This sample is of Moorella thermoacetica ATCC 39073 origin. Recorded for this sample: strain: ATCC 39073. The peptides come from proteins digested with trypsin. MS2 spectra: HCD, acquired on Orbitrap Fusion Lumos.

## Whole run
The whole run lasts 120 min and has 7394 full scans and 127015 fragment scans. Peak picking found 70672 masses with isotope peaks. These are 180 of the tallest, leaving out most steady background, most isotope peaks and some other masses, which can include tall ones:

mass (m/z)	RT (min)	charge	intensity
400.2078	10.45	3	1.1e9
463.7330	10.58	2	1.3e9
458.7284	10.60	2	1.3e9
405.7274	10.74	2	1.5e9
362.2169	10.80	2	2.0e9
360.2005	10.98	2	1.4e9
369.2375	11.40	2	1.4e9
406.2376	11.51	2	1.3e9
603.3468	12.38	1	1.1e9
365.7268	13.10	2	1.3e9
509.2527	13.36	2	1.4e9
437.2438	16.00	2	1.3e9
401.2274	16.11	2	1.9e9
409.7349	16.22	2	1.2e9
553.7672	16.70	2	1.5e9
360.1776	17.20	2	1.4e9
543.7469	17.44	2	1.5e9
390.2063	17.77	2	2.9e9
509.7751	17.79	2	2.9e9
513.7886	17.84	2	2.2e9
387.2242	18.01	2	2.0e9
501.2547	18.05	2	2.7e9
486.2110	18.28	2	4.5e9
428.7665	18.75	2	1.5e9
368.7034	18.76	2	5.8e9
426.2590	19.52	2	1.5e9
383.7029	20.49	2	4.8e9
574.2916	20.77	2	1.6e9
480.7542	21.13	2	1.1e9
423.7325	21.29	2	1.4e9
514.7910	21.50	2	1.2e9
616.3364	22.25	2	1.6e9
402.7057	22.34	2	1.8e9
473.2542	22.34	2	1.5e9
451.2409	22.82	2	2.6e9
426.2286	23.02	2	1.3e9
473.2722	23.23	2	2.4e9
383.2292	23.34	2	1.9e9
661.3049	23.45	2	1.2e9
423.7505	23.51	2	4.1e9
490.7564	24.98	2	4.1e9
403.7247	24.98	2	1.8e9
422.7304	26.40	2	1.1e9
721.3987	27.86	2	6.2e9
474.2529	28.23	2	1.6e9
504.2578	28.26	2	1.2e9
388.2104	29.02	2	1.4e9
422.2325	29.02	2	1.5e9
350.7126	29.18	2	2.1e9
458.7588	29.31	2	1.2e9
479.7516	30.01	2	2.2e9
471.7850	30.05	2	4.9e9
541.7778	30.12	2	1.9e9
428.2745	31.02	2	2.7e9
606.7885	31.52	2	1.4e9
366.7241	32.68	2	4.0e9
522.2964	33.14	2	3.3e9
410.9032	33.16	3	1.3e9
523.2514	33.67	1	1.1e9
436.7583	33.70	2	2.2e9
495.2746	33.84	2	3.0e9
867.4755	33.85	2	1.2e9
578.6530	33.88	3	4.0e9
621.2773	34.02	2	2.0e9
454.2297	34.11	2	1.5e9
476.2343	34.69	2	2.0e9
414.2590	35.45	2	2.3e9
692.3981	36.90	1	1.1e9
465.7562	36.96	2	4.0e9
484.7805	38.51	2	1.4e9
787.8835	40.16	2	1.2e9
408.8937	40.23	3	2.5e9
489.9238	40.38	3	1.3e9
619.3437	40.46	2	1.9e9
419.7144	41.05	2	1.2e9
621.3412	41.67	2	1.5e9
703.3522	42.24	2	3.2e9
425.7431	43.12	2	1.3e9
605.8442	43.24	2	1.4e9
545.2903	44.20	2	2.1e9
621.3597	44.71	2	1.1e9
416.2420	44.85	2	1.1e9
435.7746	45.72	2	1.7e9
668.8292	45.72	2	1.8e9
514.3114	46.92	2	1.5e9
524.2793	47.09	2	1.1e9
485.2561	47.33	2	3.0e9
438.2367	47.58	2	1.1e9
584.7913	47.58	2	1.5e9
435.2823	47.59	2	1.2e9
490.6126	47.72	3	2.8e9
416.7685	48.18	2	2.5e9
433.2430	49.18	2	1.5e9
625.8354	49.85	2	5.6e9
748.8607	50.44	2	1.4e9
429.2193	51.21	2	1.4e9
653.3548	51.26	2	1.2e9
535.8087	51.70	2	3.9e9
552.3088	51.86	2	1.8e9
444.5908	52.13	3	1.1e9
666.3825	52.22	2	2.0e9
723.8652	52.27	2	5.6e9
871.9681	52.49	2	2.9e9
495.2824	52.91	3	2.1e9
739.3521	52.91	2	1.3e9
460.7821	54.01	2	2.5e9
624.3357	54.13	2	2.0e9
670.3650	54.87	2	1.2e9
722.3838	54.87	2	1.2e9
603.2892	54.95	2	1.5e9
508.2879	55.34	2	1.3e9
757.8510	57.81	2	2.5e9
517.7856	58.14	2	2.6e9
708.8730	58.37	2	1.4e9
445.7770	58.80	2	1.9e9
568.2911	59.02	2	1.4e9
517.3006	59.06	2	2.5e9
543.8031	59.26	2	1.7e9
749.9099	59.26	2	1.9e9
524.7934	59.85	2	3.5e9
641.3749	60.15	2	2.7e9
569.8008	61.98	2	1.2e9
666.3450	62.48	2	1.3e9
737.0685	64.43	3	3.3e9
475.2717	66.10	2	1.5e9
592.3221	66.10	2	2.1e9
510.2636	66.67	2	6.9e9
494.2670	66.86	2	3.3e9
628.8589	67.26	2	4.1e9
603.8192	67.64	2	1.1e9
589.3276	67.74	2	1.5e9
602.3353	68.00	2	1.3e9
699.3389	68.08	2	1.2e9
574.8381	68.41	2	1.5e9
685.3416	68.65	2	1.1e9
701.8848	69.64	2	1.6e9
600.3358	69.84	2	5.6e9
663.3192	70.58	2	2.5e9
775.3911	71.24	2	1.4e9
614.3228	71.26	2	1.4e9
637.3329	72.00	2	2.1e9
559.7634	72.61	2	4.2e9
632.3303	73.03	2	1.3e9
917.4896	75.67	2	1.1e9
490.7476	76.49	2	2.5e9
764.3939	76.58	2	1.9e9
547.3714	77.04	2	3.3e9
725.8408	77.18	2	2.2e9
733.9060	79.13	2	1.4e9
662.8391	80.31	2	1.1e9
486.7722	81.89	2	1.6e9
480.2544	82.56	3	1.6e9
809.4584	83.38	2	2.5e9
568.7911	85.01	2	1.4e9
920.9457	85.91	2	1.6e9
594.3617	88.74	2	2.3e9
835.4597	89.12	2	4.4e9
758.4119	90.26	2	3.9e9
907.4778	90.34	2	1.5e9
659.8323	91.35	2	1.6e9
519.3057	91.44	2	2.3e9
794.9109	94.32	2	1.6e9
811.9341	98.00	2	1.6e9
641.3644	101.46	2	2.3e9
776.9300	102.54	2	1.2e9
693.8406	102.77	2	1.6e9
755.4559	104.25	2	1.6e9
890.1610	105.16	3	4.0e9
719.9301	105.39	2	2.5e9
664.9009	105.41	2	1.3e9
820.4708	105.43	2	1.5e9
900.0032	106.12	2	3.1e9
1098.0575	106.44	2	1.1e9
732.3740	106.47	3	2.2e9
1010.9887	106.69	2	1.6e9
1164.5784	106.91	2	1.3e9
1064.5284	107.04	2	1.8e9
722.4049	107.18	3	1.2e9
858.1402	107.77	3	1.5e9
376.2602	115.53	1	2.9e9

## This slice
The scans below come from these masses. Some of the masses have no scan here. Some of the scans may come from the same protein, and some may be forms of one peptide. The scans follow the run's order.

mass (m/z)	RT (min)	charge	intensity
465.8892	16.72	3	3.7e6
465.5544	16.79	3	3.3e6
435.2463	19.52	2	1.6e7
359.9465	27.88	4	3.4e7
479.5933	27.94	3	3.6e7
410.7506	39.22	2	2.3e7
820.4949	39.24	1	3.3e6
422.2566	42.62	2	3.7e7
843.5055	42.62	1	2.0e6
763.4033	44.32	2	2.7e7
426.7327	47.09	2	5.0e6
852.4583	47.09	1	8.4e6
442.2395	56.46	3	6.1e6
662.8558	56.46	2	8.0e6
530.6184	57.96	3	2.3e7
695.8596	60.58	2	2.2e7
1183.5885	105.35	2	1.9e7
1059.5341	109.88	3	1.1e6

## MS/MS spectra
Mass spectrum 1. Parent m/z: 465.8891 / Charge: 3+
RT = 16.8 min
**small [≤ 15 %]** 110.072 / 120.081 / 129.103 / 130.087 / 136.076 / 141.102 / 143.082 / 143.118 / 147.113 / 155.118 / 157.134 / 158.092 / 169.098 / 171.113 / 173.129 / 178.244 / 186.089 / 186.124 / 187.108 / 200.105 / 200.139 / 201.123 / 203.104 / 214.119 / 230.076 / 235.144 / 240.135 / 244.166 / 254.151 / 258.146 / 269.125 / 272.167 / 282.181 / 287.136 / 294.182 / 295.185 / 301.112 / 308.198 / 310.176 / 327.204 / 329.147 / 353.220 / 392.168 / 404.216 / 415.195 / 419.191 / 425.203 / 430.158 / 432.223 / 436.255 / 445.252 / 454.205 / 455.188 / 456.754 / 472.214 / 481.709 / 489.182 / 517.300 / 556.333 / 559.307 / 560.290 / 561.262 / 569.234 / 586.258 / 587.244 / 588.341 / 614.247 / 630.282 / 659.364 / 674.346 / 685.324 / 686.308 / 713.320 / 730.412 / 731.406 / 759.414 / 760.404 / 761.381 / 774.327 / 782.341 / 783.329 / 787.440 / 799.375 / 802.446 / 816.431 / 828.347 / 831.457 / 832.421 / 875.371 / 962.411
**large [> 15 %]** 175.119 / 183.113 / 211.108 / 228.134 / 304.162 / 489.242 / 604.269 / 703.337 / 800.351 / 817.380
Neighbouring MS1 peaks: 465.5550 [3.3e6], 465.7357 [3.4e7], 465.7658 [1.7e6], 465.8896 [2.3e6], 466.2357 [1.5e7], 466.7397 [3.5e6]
Possible sequences: {"GIYVSTGSAC[Carbamidomethyl]HSR as its M+1 isotope": "95%"}
Source protein: Aminotransferase, class V (Moth_0199, Q2RM05)
Peak labels:
- 175.119: y1
- 200.105: y3 2+
- 630.282: y5
- 774.327: y7
- 875.371: y8
- 962.411: y9
- 481.709: y9 2+
- 171.113: b2
- 158.092: y1-NH3
- 604.269: y11-NH3 2+
- 143.118: a2
- 110.072: Imm-H
- 136.076: Imm-Y

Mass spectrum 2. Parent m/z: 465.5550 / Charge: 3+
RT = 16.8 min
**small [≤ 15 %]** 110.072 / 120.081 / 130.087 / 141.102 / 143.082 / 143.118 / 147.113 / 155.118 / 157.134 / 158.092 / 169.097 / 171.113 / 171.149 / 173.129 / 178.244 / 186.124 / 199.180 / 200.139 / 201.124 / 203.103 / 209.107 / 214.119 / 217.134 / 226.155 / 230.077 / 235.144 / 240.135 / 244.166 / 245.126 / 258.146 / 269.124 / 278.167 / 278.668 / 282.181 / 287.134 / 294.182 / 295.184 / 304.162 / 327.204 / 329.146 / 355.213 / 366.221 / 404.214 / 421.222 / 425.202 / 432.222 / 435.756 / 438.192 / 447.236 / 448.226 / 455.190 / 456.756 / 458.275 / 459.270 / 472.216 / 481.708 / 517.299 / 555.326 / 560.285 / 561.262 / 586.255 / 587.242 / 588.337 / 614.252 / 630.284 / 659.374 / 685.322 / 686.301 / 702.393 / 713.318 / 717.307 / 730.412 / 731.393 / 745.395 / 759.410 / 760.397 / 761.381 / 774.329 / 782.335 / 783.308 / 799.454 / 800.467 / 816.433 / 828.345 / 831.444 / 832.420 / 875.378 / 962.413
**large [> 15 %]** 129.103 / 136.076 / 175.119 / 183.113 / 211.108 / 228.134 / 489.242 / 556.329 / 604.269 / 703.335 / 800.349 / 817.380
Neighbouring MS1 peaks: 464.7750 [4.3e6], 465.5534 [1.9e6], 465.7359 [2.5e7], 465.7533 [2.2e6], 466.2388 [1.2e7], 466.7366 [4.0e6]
Possible sequences: {"GIYVSTGSAC[Carbamidomethyl]HSR": "99%"}
Source protein: Aminotransferase, class V (Moth_0199, Q2RM05)
Peak labels:
- 175.119: y1
- 630.284: y5
- 717.307: y6
- 774.329: y7
- 875.378: y8
- 438.192: y8 2+
- 962.413: y9
- 481.708: y9 2+
- 171.113: b2
- 158.092: y1-NH3
- 245.126: y2-NH3
- 604.269: y11-NH3 2+
- 143.118: a2
- 110.072: Imm-H
- 136.076: Imm-Y
Further peaks fit a co-eluting peptide: INVDGQER (2+), giving b2 228.134, y2 304.162, b3 327.204, y3 432.222, y4 489.242, y6 703.335, y7 817.380

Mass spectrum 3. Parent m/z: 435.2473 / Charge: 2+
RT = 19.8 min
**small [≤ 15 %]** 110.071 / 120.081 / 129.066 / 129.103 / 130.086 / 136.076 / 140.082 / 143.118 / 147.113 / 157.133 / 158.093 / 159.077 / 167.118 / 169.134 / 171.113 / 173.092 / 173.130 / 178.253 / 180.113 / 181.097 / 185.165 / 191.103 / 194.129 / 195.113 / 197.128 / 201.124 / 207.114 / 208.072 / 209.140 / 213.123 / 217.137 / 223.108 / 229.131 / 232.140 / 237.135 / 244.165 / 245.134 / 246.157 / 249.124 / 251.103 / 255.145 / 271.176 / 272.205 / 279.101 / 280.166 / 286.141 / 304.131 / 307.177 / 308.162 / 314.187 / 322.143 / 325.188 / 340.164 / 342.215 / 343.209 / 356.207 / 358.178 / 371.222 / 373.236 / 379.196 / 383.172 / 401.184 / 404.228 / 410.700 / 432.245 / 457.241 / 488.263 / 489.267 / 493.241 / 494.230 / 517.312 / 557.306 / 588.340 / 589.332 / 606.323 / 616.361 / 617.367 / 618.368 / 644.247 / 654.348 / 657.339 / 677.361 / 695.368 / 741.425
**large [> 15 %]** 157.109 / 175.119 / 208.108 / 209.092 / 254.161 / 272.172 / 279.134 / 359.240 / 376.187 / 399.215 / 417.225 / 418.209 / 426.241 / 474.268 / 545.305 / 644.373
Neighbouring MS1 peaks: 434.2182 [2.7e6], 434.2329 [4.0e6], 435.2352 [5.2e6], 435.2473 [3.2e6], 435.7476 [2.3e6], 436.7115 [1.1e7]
Possible sequences: {"QPVADIAR": "99%"}
Source protein: Aminotransferase, class V (Moth_0199, Q2RM05)
Peak labels:
- 175.119: y1
- 246.157: y2
- 359.240: y3
- 474.268: y4
- 545.305: y5
- 644.373: y6
- 741.425: y7
- 325.188: b3
- 695.368: b7
- 157.109: y1-H2O
- 158.093: y1-NH3
- 229.131: y2-NH3
- 342.215: y3-NH3
- 457.241: y4-NH3
- 208.108: b2-H2O
- 209.092: b2-NH3
- 307.177: b3-H2O
- 308.162: b3-NH3
- 379.196: b4-NH3
- 493.241: b5-H2O
- 494.230: b5-NH3
- 606.323: b6-H2O
- 677.361: b7-H2O
- 426.241: p-H2O 2+
- 286.141: int(VAD)

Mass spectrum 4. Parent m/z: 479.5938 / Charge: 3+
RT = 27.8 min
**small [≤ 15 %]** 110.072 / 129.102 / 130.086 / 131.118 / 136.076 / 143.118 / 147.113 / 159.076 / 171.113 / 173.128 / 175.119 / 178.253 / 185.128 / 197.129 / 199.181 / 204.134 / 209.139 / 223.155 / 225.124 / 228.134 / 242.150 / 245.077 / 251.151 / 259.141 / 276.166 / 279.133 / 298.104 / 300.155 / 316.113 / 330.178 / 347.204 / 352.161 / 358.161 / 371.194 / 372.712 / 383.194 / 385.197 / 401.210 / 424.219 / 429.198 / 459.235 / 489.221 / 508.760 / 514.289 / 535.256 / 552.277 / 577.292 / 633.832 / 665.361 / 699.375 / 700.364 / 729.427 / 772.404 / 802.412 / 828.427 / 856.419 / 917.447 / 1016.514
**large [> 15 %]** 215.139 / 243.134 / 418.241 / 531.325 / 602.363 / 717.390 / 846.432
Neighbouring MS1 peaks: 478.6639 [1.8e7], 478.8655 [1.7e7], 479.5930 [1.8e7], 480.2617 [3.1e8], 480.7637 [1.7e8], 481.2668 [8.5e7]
Possible sequences: {"AVLHVDHIQGYGK": "90%"}
Source protein: Aminotransferase, class V (Moth_0199, Q2RM05)
Peak labels:
- 147.113: y1
- 204.134: y2
- 424.219: y4
- 552.277: y5
- 665.361: y6
- 802.412: y7
- 917.447: y8
- 1016.514: y9
- 508.760: y9 2+
- 577.292: y10 2+
- 385.197: y10 3+
- 633.832: y11 2+
- 171.113: b2
- 772.404: b7
- 129.102: y1-H2O
- 130.086: y1-NH3
- 535.256: y5-NH3
- 143.118: a2
- 110.072: Imm-H
- 136.076: Imm-Y
Further peaks fit a co-eluting peptide: IEDALAATR (2+), giving y1 175.119, b2 243.134, y2 276.166, y3 347.204, b3 358.161, y4 418.241, b4 429.198, y5 531.325, y6 602.363, y7 717.390, y8 846.432

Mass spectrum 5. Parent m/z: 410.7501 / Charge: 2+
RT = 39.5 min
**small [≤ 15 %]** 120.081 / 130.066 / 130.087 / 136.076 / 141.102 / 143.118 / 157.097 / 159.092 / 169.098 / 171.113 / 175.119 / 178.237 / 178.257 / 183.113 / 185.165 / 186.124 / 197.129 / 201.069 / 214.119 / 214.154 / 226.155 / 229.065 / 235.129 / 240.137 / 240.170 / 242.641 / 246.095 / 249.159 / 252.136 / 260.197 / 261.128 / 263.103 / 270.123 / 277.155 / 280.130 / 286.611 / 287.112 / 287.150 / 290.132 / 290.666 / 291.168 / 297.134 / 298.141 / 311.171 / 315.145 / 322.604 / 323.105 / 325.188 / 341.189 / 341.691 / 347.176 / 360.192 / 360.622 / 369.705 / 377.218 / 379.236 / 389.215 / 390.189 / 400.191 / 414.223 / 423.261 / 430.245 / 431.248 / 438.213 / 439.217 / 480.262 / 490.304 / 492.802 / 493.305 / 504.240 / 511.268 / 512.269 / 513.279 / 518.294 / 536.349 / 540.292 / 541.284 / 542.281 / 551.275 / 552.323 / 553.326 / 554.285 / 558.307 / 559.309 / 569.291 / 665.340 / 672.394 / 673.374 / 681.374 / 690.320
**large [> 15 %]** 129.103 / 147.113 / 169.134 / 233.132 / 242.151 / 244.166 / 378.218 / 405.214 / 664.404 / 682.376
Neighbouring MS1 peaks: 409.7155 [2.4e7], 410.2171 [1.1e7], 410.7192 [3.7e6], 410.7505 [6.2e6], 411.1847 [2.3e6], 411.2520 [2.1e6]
Possible sequences: {"GVGALYIK": "99%"}
Source protein: Aminotransferase, class V (Moth_0199, Q2RM05)
Peak labels:
- 147.113: y1
- 260.197: y2
- 423.261: y3
- 536.349: y4
- 664.404: y6
- 157.097: b2
- 214.119: b3
- 130.087: y1-NH3
- 129.103: a2
- 186.124: a3
- 242.151: int(GAL)
- 405.214: int(GALY)
- 136.076: Imm-Y

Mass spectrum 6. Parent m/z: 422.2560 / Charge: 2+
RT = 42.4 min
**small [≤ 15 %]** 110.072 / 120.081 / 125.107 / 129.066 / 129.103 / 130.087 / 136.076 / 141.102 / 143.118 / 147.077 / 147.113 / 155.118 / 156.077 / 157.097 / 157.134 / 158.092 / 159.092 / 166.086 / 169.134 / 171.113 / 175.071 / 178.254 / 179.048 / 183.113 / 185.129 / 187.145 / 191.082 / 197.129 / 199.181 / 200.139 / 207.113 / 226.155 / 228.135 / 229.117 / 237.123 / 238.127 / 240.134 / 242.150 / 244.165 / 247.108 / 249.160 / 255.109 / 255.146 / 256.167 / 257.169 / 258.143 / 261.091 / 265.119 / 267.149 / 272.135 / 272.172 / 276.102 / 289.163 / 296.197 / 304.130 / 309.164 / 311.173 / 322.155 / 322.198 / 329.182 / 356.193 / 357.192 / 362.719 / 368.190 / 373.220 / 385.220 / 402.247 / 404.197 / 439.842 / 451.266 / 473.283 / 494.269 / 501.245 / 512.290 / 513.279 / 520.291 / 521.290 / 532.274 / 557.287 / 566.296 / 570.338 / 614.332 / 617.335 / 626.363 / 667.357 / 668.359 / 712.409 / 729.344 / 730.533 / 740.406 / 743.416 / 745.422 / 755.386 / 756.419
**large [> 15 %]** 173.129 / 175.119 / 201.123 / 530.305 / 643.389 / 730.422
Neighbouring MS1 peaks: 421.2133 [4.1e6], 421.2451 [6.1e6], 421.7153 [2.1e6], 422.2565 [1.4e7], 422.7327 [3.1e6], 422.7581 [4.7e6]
Possible sequences: {"ISLGALNR": "99%"}
Source protein: Aminotransferase, class V (Moth_0199, Q2RM05)
Peak labels:
- 175.119: y1
- 289.163: y2
- 402.247: y3
- 473.283: y4
- 530.305: y5
- 643.389: y6
- 322.198: y6 2+
- 730.422: y7
- 201.123: b2
- 158.092: y1-NH3
- 272.135: y2-NH3
- 385.220: y3-NH3
- 513.279: y5-NH3
- 626.363: y6-NH3
- 712.409: y7-H2O
- 183.113: b2-H2O
- 296.197: b3-H2O
- 173.129: a2
- 129.066: int(GA)
- 143.118: int(LG-CO)
- 157.134: int(AL-CO)
- 171.113: int(LG)
- 185.129: int(AL)
- 200.139: int(LN-CO)
- 228.135: int(LN)
- 240.134: int(SLG-H2O)
- 242.150: int(LGA)
- 258.143: int(SLG)
- 329.182: int(SLGA)
- 356.193: int(GALN)

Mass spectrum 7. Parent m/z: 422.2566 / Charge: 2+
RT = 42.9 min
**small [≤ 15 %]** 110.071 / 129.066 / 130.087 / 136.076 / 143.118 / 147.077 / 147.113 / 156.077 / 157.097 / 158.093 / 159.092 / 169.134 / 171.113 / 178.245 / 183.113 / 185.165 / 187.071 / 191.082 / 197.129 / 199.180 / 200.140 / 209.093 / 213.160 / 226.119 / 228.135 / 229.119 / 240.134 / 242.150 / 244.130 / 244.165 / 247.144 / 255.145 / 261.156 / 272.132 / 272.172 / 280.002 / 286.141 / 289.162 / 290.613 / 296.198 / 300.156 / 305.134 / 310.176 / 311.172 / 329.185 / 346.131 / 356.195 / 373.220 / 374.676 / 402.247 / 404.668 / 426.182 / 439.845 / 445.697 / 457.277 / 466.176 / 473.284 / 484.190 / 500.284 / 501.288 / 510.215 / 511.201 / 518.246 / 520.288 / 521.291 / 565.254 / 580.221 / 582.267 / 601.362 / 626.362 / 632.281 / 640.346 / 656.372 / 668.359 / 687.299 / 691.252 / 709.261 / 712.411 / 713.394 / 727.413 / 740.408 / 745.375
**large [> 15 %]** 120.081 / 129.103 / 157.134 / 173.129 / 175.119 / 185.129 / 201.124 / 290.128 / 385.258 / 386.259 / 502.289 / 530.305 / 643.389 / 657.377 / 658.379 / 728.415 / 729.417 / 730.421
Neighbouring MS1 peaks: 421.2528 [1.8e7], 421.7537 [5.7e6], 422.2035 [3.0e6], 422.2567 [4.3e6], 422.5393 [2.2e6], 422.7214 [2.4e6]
The same precursor as scan 6 and at about the same time. The peaks in common include scan 6's b2, y1, y2, y3, y4, y5, y6 and y7.
Possible sequences: {"ISLGALNR": "99%"}
Source protein: Aminotransferase, class V (Moth_0199, Q2RM05)
Peak labels:
- 175.119: y1
- 289.162: y2
- 402.247: y3
- 473.284: y4
- 530.305: y5
- 643.389: y6
- 730.421: y7
- 201.124: b2
- 158.093: y1-NH3
- 272.132: y2-NH3
- 626.362: y6-NH3
- 712.411: y7-H2O
- 713.394: y7-NH3
- 183.113: b2-H2O
- 296.198: b3-H2O
- 173.129: a2
- 329.185: int(SLGA)
- 356.195: int(GALN)
Further peaks fit a co-eluting peptide: IAGVDLPR (2+), giving b2 185.129, b3 242.150, y2 272.172, y3 385.258, y4 500.284, y6 656.372, y7 727.413

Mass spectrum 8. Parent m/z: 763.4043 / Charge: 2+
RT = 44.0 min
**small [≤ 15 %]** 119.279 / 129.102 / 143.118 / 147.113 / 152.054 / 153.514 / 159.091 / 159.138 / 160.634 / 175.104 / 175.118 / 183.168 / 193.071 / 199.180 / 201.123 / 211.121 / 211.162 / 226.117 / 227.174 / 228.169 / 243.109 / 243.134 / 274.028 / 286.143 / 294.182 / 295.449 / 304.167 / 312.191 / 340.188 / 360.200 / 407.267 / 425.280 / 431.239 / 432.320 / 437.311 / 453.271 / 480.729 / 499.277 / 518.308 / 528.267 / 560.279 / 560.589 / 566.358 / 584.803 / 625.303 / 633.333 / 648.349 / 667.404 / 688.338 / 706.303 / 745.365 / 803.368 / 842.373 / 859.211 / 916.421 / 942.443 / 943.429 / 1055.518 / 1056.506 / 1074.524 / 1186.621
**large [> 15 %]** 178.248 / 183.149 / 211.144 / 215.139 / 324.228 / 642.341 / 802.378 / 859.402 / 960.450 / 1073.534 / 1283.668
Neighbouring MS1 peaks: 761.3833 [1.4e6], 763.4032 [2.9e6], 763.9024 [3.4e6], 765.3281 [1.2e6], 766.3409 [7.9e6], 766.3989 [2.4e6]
Possible sequences: {"LEPLLTGGGQEAGQR": "99%"}
Source protein: Aminotransferase, class V (Moth_0199, Q2RM05)
Peak labels:
- 175.118: y1
- 360.200: y3
- 431.239: y4
- 560.279: y5
- 688.338: y6
- 745.365: y7
- 802.378: y8
- 859.402: y9
- 960.450: y10
- 480.729: y10 2+
- 1073.534: y11
- 1186.621: y12
- 1283.668: y13
- 642.341: y13 2+
- 243.134: b2
- 340.188: b3
- 453.271: b4
- 566.358: b5
- 667.404: b6
- 842.373: y9-NH3
- 942.443: y10-H2O
- 943.429: y10-NH3
- 1055.518: y11-H2O
- 1056.506: y11-NH3
- 528.267: y11-H2O 2+
- 584.803: y12-H2O 2+
- 633.333: y13-H2O 2+
- 215.139: a2
- 312.191: a3
- 425.280: a4
- 183.149: int(PL-CO)
- 199.180: int(LL-CO)
- 211.144: int(PL)
- 227.174: int(LL)
- 243.109: int(GGQ)
- 324.228: int(PLL)

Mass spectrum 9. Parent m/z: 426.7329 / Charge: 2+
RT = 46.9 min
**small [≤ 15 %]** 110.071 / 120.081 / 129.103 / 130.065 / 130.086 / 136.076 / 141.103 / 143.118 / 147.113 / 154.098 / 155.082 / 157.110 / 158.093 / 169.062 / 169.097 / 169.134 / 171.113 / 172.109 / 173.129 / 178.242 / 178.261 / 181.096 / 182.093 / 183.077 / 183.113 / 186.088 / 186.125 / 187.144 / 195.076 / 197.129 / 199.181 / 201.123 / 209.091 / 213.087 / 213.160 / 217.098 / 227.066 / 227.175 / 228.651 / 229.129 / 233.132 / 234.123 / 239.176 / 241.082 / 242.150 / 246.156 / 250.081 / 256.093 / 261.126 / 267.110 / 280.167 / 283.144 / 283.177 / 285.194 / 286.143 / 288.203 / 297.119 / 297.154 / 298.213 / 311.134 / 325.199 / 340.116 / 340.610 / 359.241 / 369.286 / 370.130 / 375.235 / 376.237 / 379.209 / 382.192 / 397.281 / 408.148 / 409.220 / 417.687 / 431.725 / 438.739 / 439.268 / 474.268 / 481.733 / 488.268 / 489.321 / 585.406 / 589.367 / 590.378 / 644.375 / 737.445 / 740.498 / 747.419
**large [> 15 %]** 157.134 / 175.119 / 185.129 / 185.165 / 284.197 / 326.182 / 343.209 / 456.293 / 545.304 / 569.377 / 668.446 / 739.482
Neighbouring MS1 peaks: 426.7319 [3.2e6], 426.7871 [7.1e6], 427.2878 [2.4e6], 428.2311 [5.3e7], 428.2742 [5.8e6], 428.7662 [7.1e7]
Relative to scan 3, the neutral mass is about 17.03 Da lighter. The peaks in common include that scan's y1, y2, y3, y4, y5 and y6.
Possible sequences: {"[Gln->pyro-Glu]-QPVADIAR": "90%"}
Source protein: Aminotransferase, class V (Moth_0199, Q2RM05)
Peak labels:
- 175.119: y1
- 246.156: y2
- 359.241: y3
- 474.268: y4
- 545.304: y5
- 644.375: y6
- 209.091: b2
- 158.093: y1-NH3
- 229.129: y2-NH3
- 181.096: a2
- 280.167: a3

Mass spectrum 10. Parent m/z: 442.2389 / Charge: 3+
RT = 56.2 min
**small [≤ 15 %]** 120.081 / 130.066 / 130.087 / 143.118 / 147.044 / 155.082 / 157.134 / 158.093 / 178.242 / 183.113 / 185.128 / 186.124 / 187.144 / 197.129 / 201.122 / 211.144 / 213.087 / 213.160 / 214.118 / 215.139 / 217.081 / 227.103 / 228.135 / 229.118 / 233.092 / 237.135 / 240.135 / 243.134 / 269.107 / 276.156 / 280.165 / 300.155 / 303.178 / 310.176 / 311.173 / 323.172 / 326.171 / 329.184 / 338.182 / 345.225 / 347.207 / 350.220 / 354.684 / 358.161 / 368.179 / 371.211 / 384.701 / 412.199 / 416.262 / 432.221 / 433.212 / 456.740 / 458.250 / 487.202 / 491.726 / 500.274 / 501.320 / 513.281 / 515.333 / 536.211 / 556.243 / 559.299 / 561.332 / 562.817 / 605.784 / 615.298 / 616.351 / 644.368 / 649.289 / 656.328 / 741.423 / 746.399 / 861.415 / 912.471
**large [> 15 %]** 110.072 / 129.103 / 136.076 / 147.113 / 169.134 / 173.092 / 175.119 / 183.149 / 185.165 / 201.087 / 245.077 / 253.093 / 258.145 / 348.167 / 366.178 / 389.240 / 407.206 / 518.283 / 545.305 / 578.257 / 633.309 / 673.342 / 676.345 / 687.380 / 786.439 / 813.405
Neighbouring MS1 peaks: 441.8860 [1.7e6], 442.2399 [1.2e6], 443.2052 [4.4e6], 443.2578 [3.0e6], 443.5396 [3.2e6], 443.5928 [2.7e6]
Possible sequences: {"AEVLVHMLEQR": "99%"}
Source protein: Aminotransferase, class V (Moth_0199, Q2RM05)
Peak labels:
- 175.119: y1
- 303.178: y2
- 432.221: y3
- 545.305: y4
- 676.345: y5
- 813.405: y6
- 407.206: y6 2+
- 912.471: y7
- 456.740: y7 2+
- 513.281: y8 2+
- 562.817: y9 2+
- 201.087: b2
- 300.155: b3
- 158.093: y1-NH3
- 173.092: a2
- 350.220: int(LVH)
- 110.072: Imm-H

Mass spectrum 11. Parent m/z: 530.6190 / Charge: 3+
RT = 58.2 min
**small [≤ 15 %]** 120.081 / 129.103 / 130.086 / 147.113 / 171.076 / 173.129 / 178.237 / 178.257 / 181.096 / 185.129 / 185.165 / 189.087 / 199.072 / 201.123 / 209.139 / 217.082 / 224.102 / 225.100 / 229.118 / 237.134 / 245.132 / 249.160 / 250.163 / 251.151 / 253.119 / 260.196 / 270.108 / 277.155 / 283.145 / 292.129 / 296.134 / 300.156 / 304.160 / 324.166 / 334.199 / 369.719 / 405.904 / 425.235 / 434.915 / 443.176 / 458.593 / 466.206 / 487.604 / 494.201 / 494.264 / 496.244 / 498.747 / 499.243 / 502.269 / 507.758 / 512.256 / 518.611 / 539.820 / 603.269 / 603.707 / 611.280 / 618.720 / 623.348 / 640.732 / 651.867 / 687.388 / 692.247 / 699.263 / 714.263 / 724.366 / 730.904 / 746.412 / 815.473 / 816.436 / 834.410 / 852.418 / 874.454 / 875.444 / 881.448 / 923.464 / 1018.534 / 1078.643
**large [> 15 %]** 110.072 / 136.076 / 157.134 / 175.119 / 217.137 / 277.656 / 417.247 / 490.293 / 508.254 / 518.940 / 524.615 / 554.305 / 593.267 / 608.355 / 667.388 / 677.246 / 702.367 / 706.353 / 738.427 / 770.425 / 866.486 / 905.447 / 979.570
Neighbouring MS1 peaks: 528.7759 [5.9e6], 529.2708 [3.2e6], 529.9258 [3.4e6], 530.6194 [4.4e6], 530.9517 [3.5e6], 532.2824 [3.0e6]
Possible sequences: {"ESASHVLQALHLER": "99%"}
Source protein: Aminotransferase, class V (Moth_0199, Q2RM05)
Peak labels:
- 175.119: y1
- 304.160: y2
- 417.247: y3
- 554.305: y4
- 277.656: y4 2+
- 667.388: y5
- 334.199: y5 2+
- 738.427: y6
- 369.719: y6 2+
- 866.486: y7
- 979.570: y8
- 490.293: y8 2+
- 1078.643: y9
- 539.820: y9 2+
- 608.355: y10 2+
- 651.867: y11 2+
- 434.915: y11 3+
- 687.388: y12 2+
- 458.593: y12 3+
- 730.904: y13 2+
- 487.604: y13 3+
- 217.082: b2
- 611.280: b6
- 724.366: b7
- 852.418: b8
- 923.464: b9
- 425.235: y7-NH3 2+
- 199.072: b2-H2O
- 270.108: b3-H2O
- 494.201: b5-H2O
- 593.267: b6-H2O
- 706.353: b7-H2O
- 834.410: b8-H2O
- 905.447: b9-H2O
- 1018.534: b10-H2O
- 189.087: a2
- 524.615: p-H2O 3+
- 157.134: int(AL-CO)
- 185.129: int(AL)
- 209.139: int(HV-CO)
- 225.100: int(SH)
- 237.134: int(HV)
- 251.151: int(LH)
- 296.134: int(ASH)
- 324.166: int(SHV)
- 110.072: Imm-H

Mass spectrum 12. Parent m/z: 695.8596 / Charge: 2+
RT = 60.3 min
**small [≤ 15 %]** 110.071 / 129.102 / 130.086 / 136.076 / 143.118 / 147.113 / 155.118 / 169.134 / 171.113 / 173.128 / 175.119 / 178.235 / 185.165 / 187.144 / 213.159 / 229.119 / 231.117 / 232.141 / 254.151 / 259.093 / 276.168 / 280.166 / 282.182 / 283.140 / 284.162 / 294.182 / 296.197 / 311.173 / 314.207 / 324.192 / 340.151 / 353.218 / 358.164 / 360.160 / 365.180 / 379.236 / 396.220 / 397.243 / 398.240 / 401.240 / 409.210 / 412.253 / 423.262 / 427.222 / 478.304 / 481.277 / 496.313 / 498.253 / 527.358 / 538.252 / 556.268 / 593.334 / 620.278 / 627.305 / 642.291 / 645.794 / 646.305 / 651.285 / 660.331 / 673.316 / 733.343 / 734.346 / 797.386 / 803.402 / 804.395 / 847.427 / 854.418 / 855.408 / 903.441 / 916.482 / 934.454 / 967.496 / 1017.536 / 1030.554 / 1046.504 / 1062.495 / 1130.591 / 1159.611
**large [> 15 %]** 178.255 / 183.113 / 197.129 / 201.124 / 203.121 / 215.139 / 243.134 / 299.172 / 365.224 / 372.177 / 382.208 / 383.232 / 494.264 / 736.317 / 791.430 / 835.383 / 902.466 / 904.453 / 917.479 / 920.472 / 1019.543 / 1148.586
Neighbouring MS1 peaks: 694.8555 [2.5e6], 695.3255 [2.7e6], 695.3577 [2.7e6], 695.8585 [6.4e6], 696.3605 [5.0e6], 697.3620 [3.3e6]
Possible sequences: {"LEEVEPTVEAFK": "99%"}
Source protein: Aminotransferase, class V (Moth_0199, Q2RM05)
Peak labels:
- 147.113: y1
- 294.182: y2
- 365.224: y3
- 494.264: y4
- 593.334: y5
- 791.430: y7
- 396.220: y7 2+
- 920.472: y8
- 1019.543: y9
- 1148.586: y10
- 243.134: b2
- 372.177: b3
- 129.102: y1-H2O
- 130.086: y1-NH3
- 902.466: y8-H2O
- 903.441: y8-NH3
- 215.139: a2
- 340.151: int(EEV-H2O)
- 358.164: int(EEV)
- 427.222: int(VEPT)
- 498.253: int(PTVEA)

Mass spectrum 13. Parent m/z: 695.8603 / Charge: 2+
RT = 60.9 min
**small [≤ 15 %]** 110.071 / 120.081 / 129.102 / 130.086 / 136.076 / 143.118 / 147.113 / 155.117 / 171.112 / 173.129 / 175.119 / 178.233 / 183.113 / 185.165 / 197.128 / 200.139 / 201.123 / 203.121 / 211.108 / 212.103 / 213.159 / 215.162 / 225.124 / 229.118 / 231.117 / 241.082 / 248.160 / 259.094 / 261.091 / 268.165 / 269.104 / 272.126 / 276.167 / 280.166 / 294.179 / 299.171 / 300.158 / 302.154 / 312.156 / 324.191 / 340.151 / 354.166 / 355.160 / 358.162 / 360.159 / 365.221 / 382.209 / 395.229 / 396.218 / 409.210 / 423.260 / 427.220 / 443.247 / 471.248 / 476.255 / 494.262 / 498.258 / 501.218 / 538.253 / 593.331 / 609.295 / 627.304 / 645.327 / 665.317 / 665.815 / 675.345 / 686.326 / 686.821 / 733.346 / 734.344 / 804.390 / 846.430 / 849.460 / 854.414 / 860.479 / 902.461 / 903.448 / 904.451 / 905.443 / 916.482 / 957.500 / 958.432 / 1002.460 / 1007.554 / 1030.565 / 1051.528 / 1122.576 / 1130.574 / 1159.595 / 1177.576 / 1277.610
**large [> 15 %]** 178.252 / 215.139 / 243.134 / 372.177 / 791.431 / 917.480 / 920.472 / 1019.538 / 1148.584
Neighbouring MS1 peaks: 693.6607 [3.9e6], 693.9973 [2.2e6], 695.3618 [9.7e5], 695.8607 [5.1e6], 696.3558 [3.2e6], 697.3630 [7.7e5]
Same precursor as scan 12. Shared peaks include scan 12's y3, y4, y5, y7, y7 2+, y8, y9 and y10.
Possible sequences: {"LEEVEPTVEAFK": "99%"}
Source protein: Aminotransferase, class V (Moth_0199, Q2RM05)
Peak labels:
- 147.113: y1
- 294.179: y2
- 365.221: y3
- 494.262: y4
- 593.331: y5
- 791.431: y7
- 396.218: y7 2+
- 920.472: y8
- 1019.538: y9
- 1148.584: y10
- 243.134: b2
- 372.177: b3
- 471.248: b4
- 129.102: y1-H2O
- 130.086: y1-NH3
- 476.255: y4-H2O
- 902.461: y8-H2O
- 903.448: y8-NH3
- 1130.574: y10-H2O
- 225.124: b2-H2O
- 354.166: b3-H2O
- 215.139: a2
- 443.247: a4
- 173.129: int(TV-CO)
- 183.113: int(TV-H2O)
- 201.123: int(TV)
- 211.108: int(EV-H2O)
- 229.118: int(EV)
- 241.082: int(EE-H2O)
- 259.094: int(EE)
- 300.158: int(VEA)
- 340.151: int(EEV-H2O)
- 358.162: int(EEV)
- 427.220: int(VEPT)
- 498.258: int(PTVEA)
- 645.327: int(PTVEAF)
- 120.081: Imm-F

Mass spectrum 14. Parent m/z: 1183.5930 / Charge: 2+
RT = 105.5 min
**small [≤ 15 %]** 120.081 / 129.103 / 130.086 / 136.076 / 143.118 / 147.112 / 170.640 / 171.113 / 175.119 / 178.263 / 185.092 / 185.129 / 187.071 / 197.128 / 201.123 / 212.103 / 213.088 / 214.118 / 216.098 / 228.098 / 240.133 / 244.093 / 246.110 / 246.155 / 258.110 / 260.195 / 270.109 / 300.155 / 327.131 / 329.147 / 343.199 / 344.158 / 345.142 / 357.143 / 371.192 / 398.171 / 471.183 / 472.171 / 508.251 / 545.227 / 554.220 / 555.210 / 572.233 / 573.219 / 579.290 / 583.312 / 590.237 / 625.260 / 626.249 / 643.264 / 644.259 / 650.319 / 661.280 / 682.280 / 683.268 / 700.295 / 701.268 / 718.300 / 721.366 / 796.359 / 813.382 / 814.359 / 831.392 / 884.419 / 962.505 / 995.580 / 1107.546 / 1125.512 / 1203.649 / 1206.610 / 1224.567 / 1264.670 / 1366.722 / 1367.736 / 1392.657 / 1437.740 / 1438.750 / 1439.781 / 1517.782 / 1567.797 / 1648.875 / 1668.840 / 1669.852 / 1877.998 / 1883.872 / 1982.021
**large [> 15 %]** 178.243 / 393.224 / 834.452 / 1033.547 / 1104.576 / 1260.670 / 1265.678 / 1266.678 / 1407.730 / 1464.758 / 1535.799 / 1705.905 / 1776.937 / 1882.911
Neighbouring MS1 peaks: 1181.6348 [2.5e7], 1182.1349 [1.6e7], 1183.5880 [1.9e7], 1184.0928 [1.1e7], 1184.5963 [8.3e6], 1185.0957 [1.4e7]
Possible sequences: {"SGTENTAGIAGFGVAAQLAAADFAR": "99%"}
Source protein: Aminotransferase, class V (Moth_0199, Q2RM05)
Peak labels:
- 175.119: y1
- 246.155: y2
- 393.224: y3
- 508.251: y4
- 579.290: y5
- 650.319: y6
- 721.366: y7
- 834.452: y8
- 962.505: y9
- 1033.547: y10
- 1104.576: y11
- 1203.649: y12
- 1260.670: y13
- 1407.730: y14
- 1464.758: y15
- 1535.799: y16
- 1648.875: y17
- 1705.905: y18
- 1776.937: y19
- 1877.998: y20
- 246.110: b3
- 590.237: b6
- 661.280: b7
- 718.300: b8
- 831.392: b9
- 1517.782: y16-H2O
- 228.098: b3-H2O
- 357.143: b4-H2O
- 471.183: b5-H2O
- 472.171: b5-NH3
- 572.233: b6-H2O
- 573.219: b6-NH3
- 643.264: b7-H2O
- 644.259: b7-NH3
- 700.295: b8-H2O
- 701.268: b8-NH3
- 813.382: b9-H2O
- 814.359: b9-NH3
- 884.419: b10-H2O
- 143.118: int(GI-CO)
- 171.113: int(GI)
- 185.129: int(IA)
- 187.071: int(AD)
- 214.118: int(AAA)
- 216.098: int(NT)
- 244.093: int(EN)
- 258.110: int(AAD)
- 327.131: int(TEN-H2O)
- 329.147: int(AAAD)
- 343.199: int(TAGI)
- 344.158: int(NTAG)
- 345.142: int(TEN)
- 120.081: Imm-F

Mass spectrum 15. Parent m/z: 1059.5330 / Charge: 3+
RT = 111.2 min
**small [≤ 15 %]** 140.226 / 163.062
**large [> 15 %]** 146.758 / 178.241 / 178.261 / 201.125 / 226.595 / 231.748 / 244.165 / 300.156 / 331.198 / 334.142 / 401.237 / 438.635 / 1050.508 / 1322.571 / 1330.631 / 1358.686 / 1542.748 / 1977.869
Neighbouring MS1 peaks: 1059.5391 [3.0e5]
Possible sequences: none found

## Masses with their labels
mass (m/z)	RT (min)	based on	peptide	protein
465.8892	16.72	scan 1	GIYVSTGSAC[Carbamidomethyl]HSR as its M+1 isotope	Aminotransferase, class V (Q2RM05)
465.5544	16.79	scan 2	GIYVSTGSAC[Carbamidomethyl]HSR	Aminotransferase, class V (Q2RM05)
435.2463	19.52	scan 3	QPVADIAR	Aminotransferase, class V (Q2RM05)
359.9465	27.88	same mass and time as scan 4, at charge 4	AVLHVDHIQGYGK	Aminotransferase, class V (Q2RM05)
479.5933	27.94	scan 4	AVLHVDHIQGYGK	Aminotransferase, class V (Q2RM05)
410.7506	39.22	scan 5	GVGALYIK	Aminotransferase, class V (Q2RM05)
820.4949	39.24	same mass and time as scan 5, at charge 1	GVGALYIK	Aminotransferase, class V (Q2RM05)
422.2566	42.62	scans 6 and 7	ISLGALNR	Aminotransferase, class V (Q2RM05)
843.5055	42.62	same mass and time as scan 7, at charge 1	ISLGALNR	Aminotransferase, class V (Q2RM05)
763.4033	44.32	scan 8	LEPLLTGGGQEAGQR	Aminotransferase, class V (Q2RM05)
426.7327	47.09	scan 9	[Gln->pyro-Glu]-QPVADIAR	Aminotransferase, class V (Q2RM05)
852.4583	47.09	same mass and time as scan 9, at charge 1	[Gln->pyro-Glu]-QPVADIAR	Aminotransferase, class V (Q2RM05)
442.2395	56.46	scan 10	AEVLVHMLEQR	Aminotransferase, class V (Q2RM05)
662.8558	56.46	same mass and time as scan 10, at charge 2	AEVLVHMLEQR	Aminotransferase, class V (Q2RM05)
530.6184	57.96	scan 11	ESASHVLQALHLER	Aminotransferase, class V (Q2RM05)
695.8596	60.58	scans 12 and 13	LEEVEPTVEAFK	Aminotransferase, class V (Q2RM05)
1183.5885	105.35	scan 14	SGTENTAGIAGFGVAAQLAAADFAR	Aminotransferase, class V (Q2RM05)
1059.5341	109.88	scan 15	not assigned	-

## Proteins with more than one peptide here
- Scans 1, 2, 3, 4, 5, 6, 7, 8, 9, 10, 11, 12, 13 and 14: 10 peptides of Aminotransferase, class V (Moth_0199, Q2RM05). These scans cover residues 157-164, 172-184, 209-216, 221-260, 307-330, 332-345 and 354-373 of its 382 residues.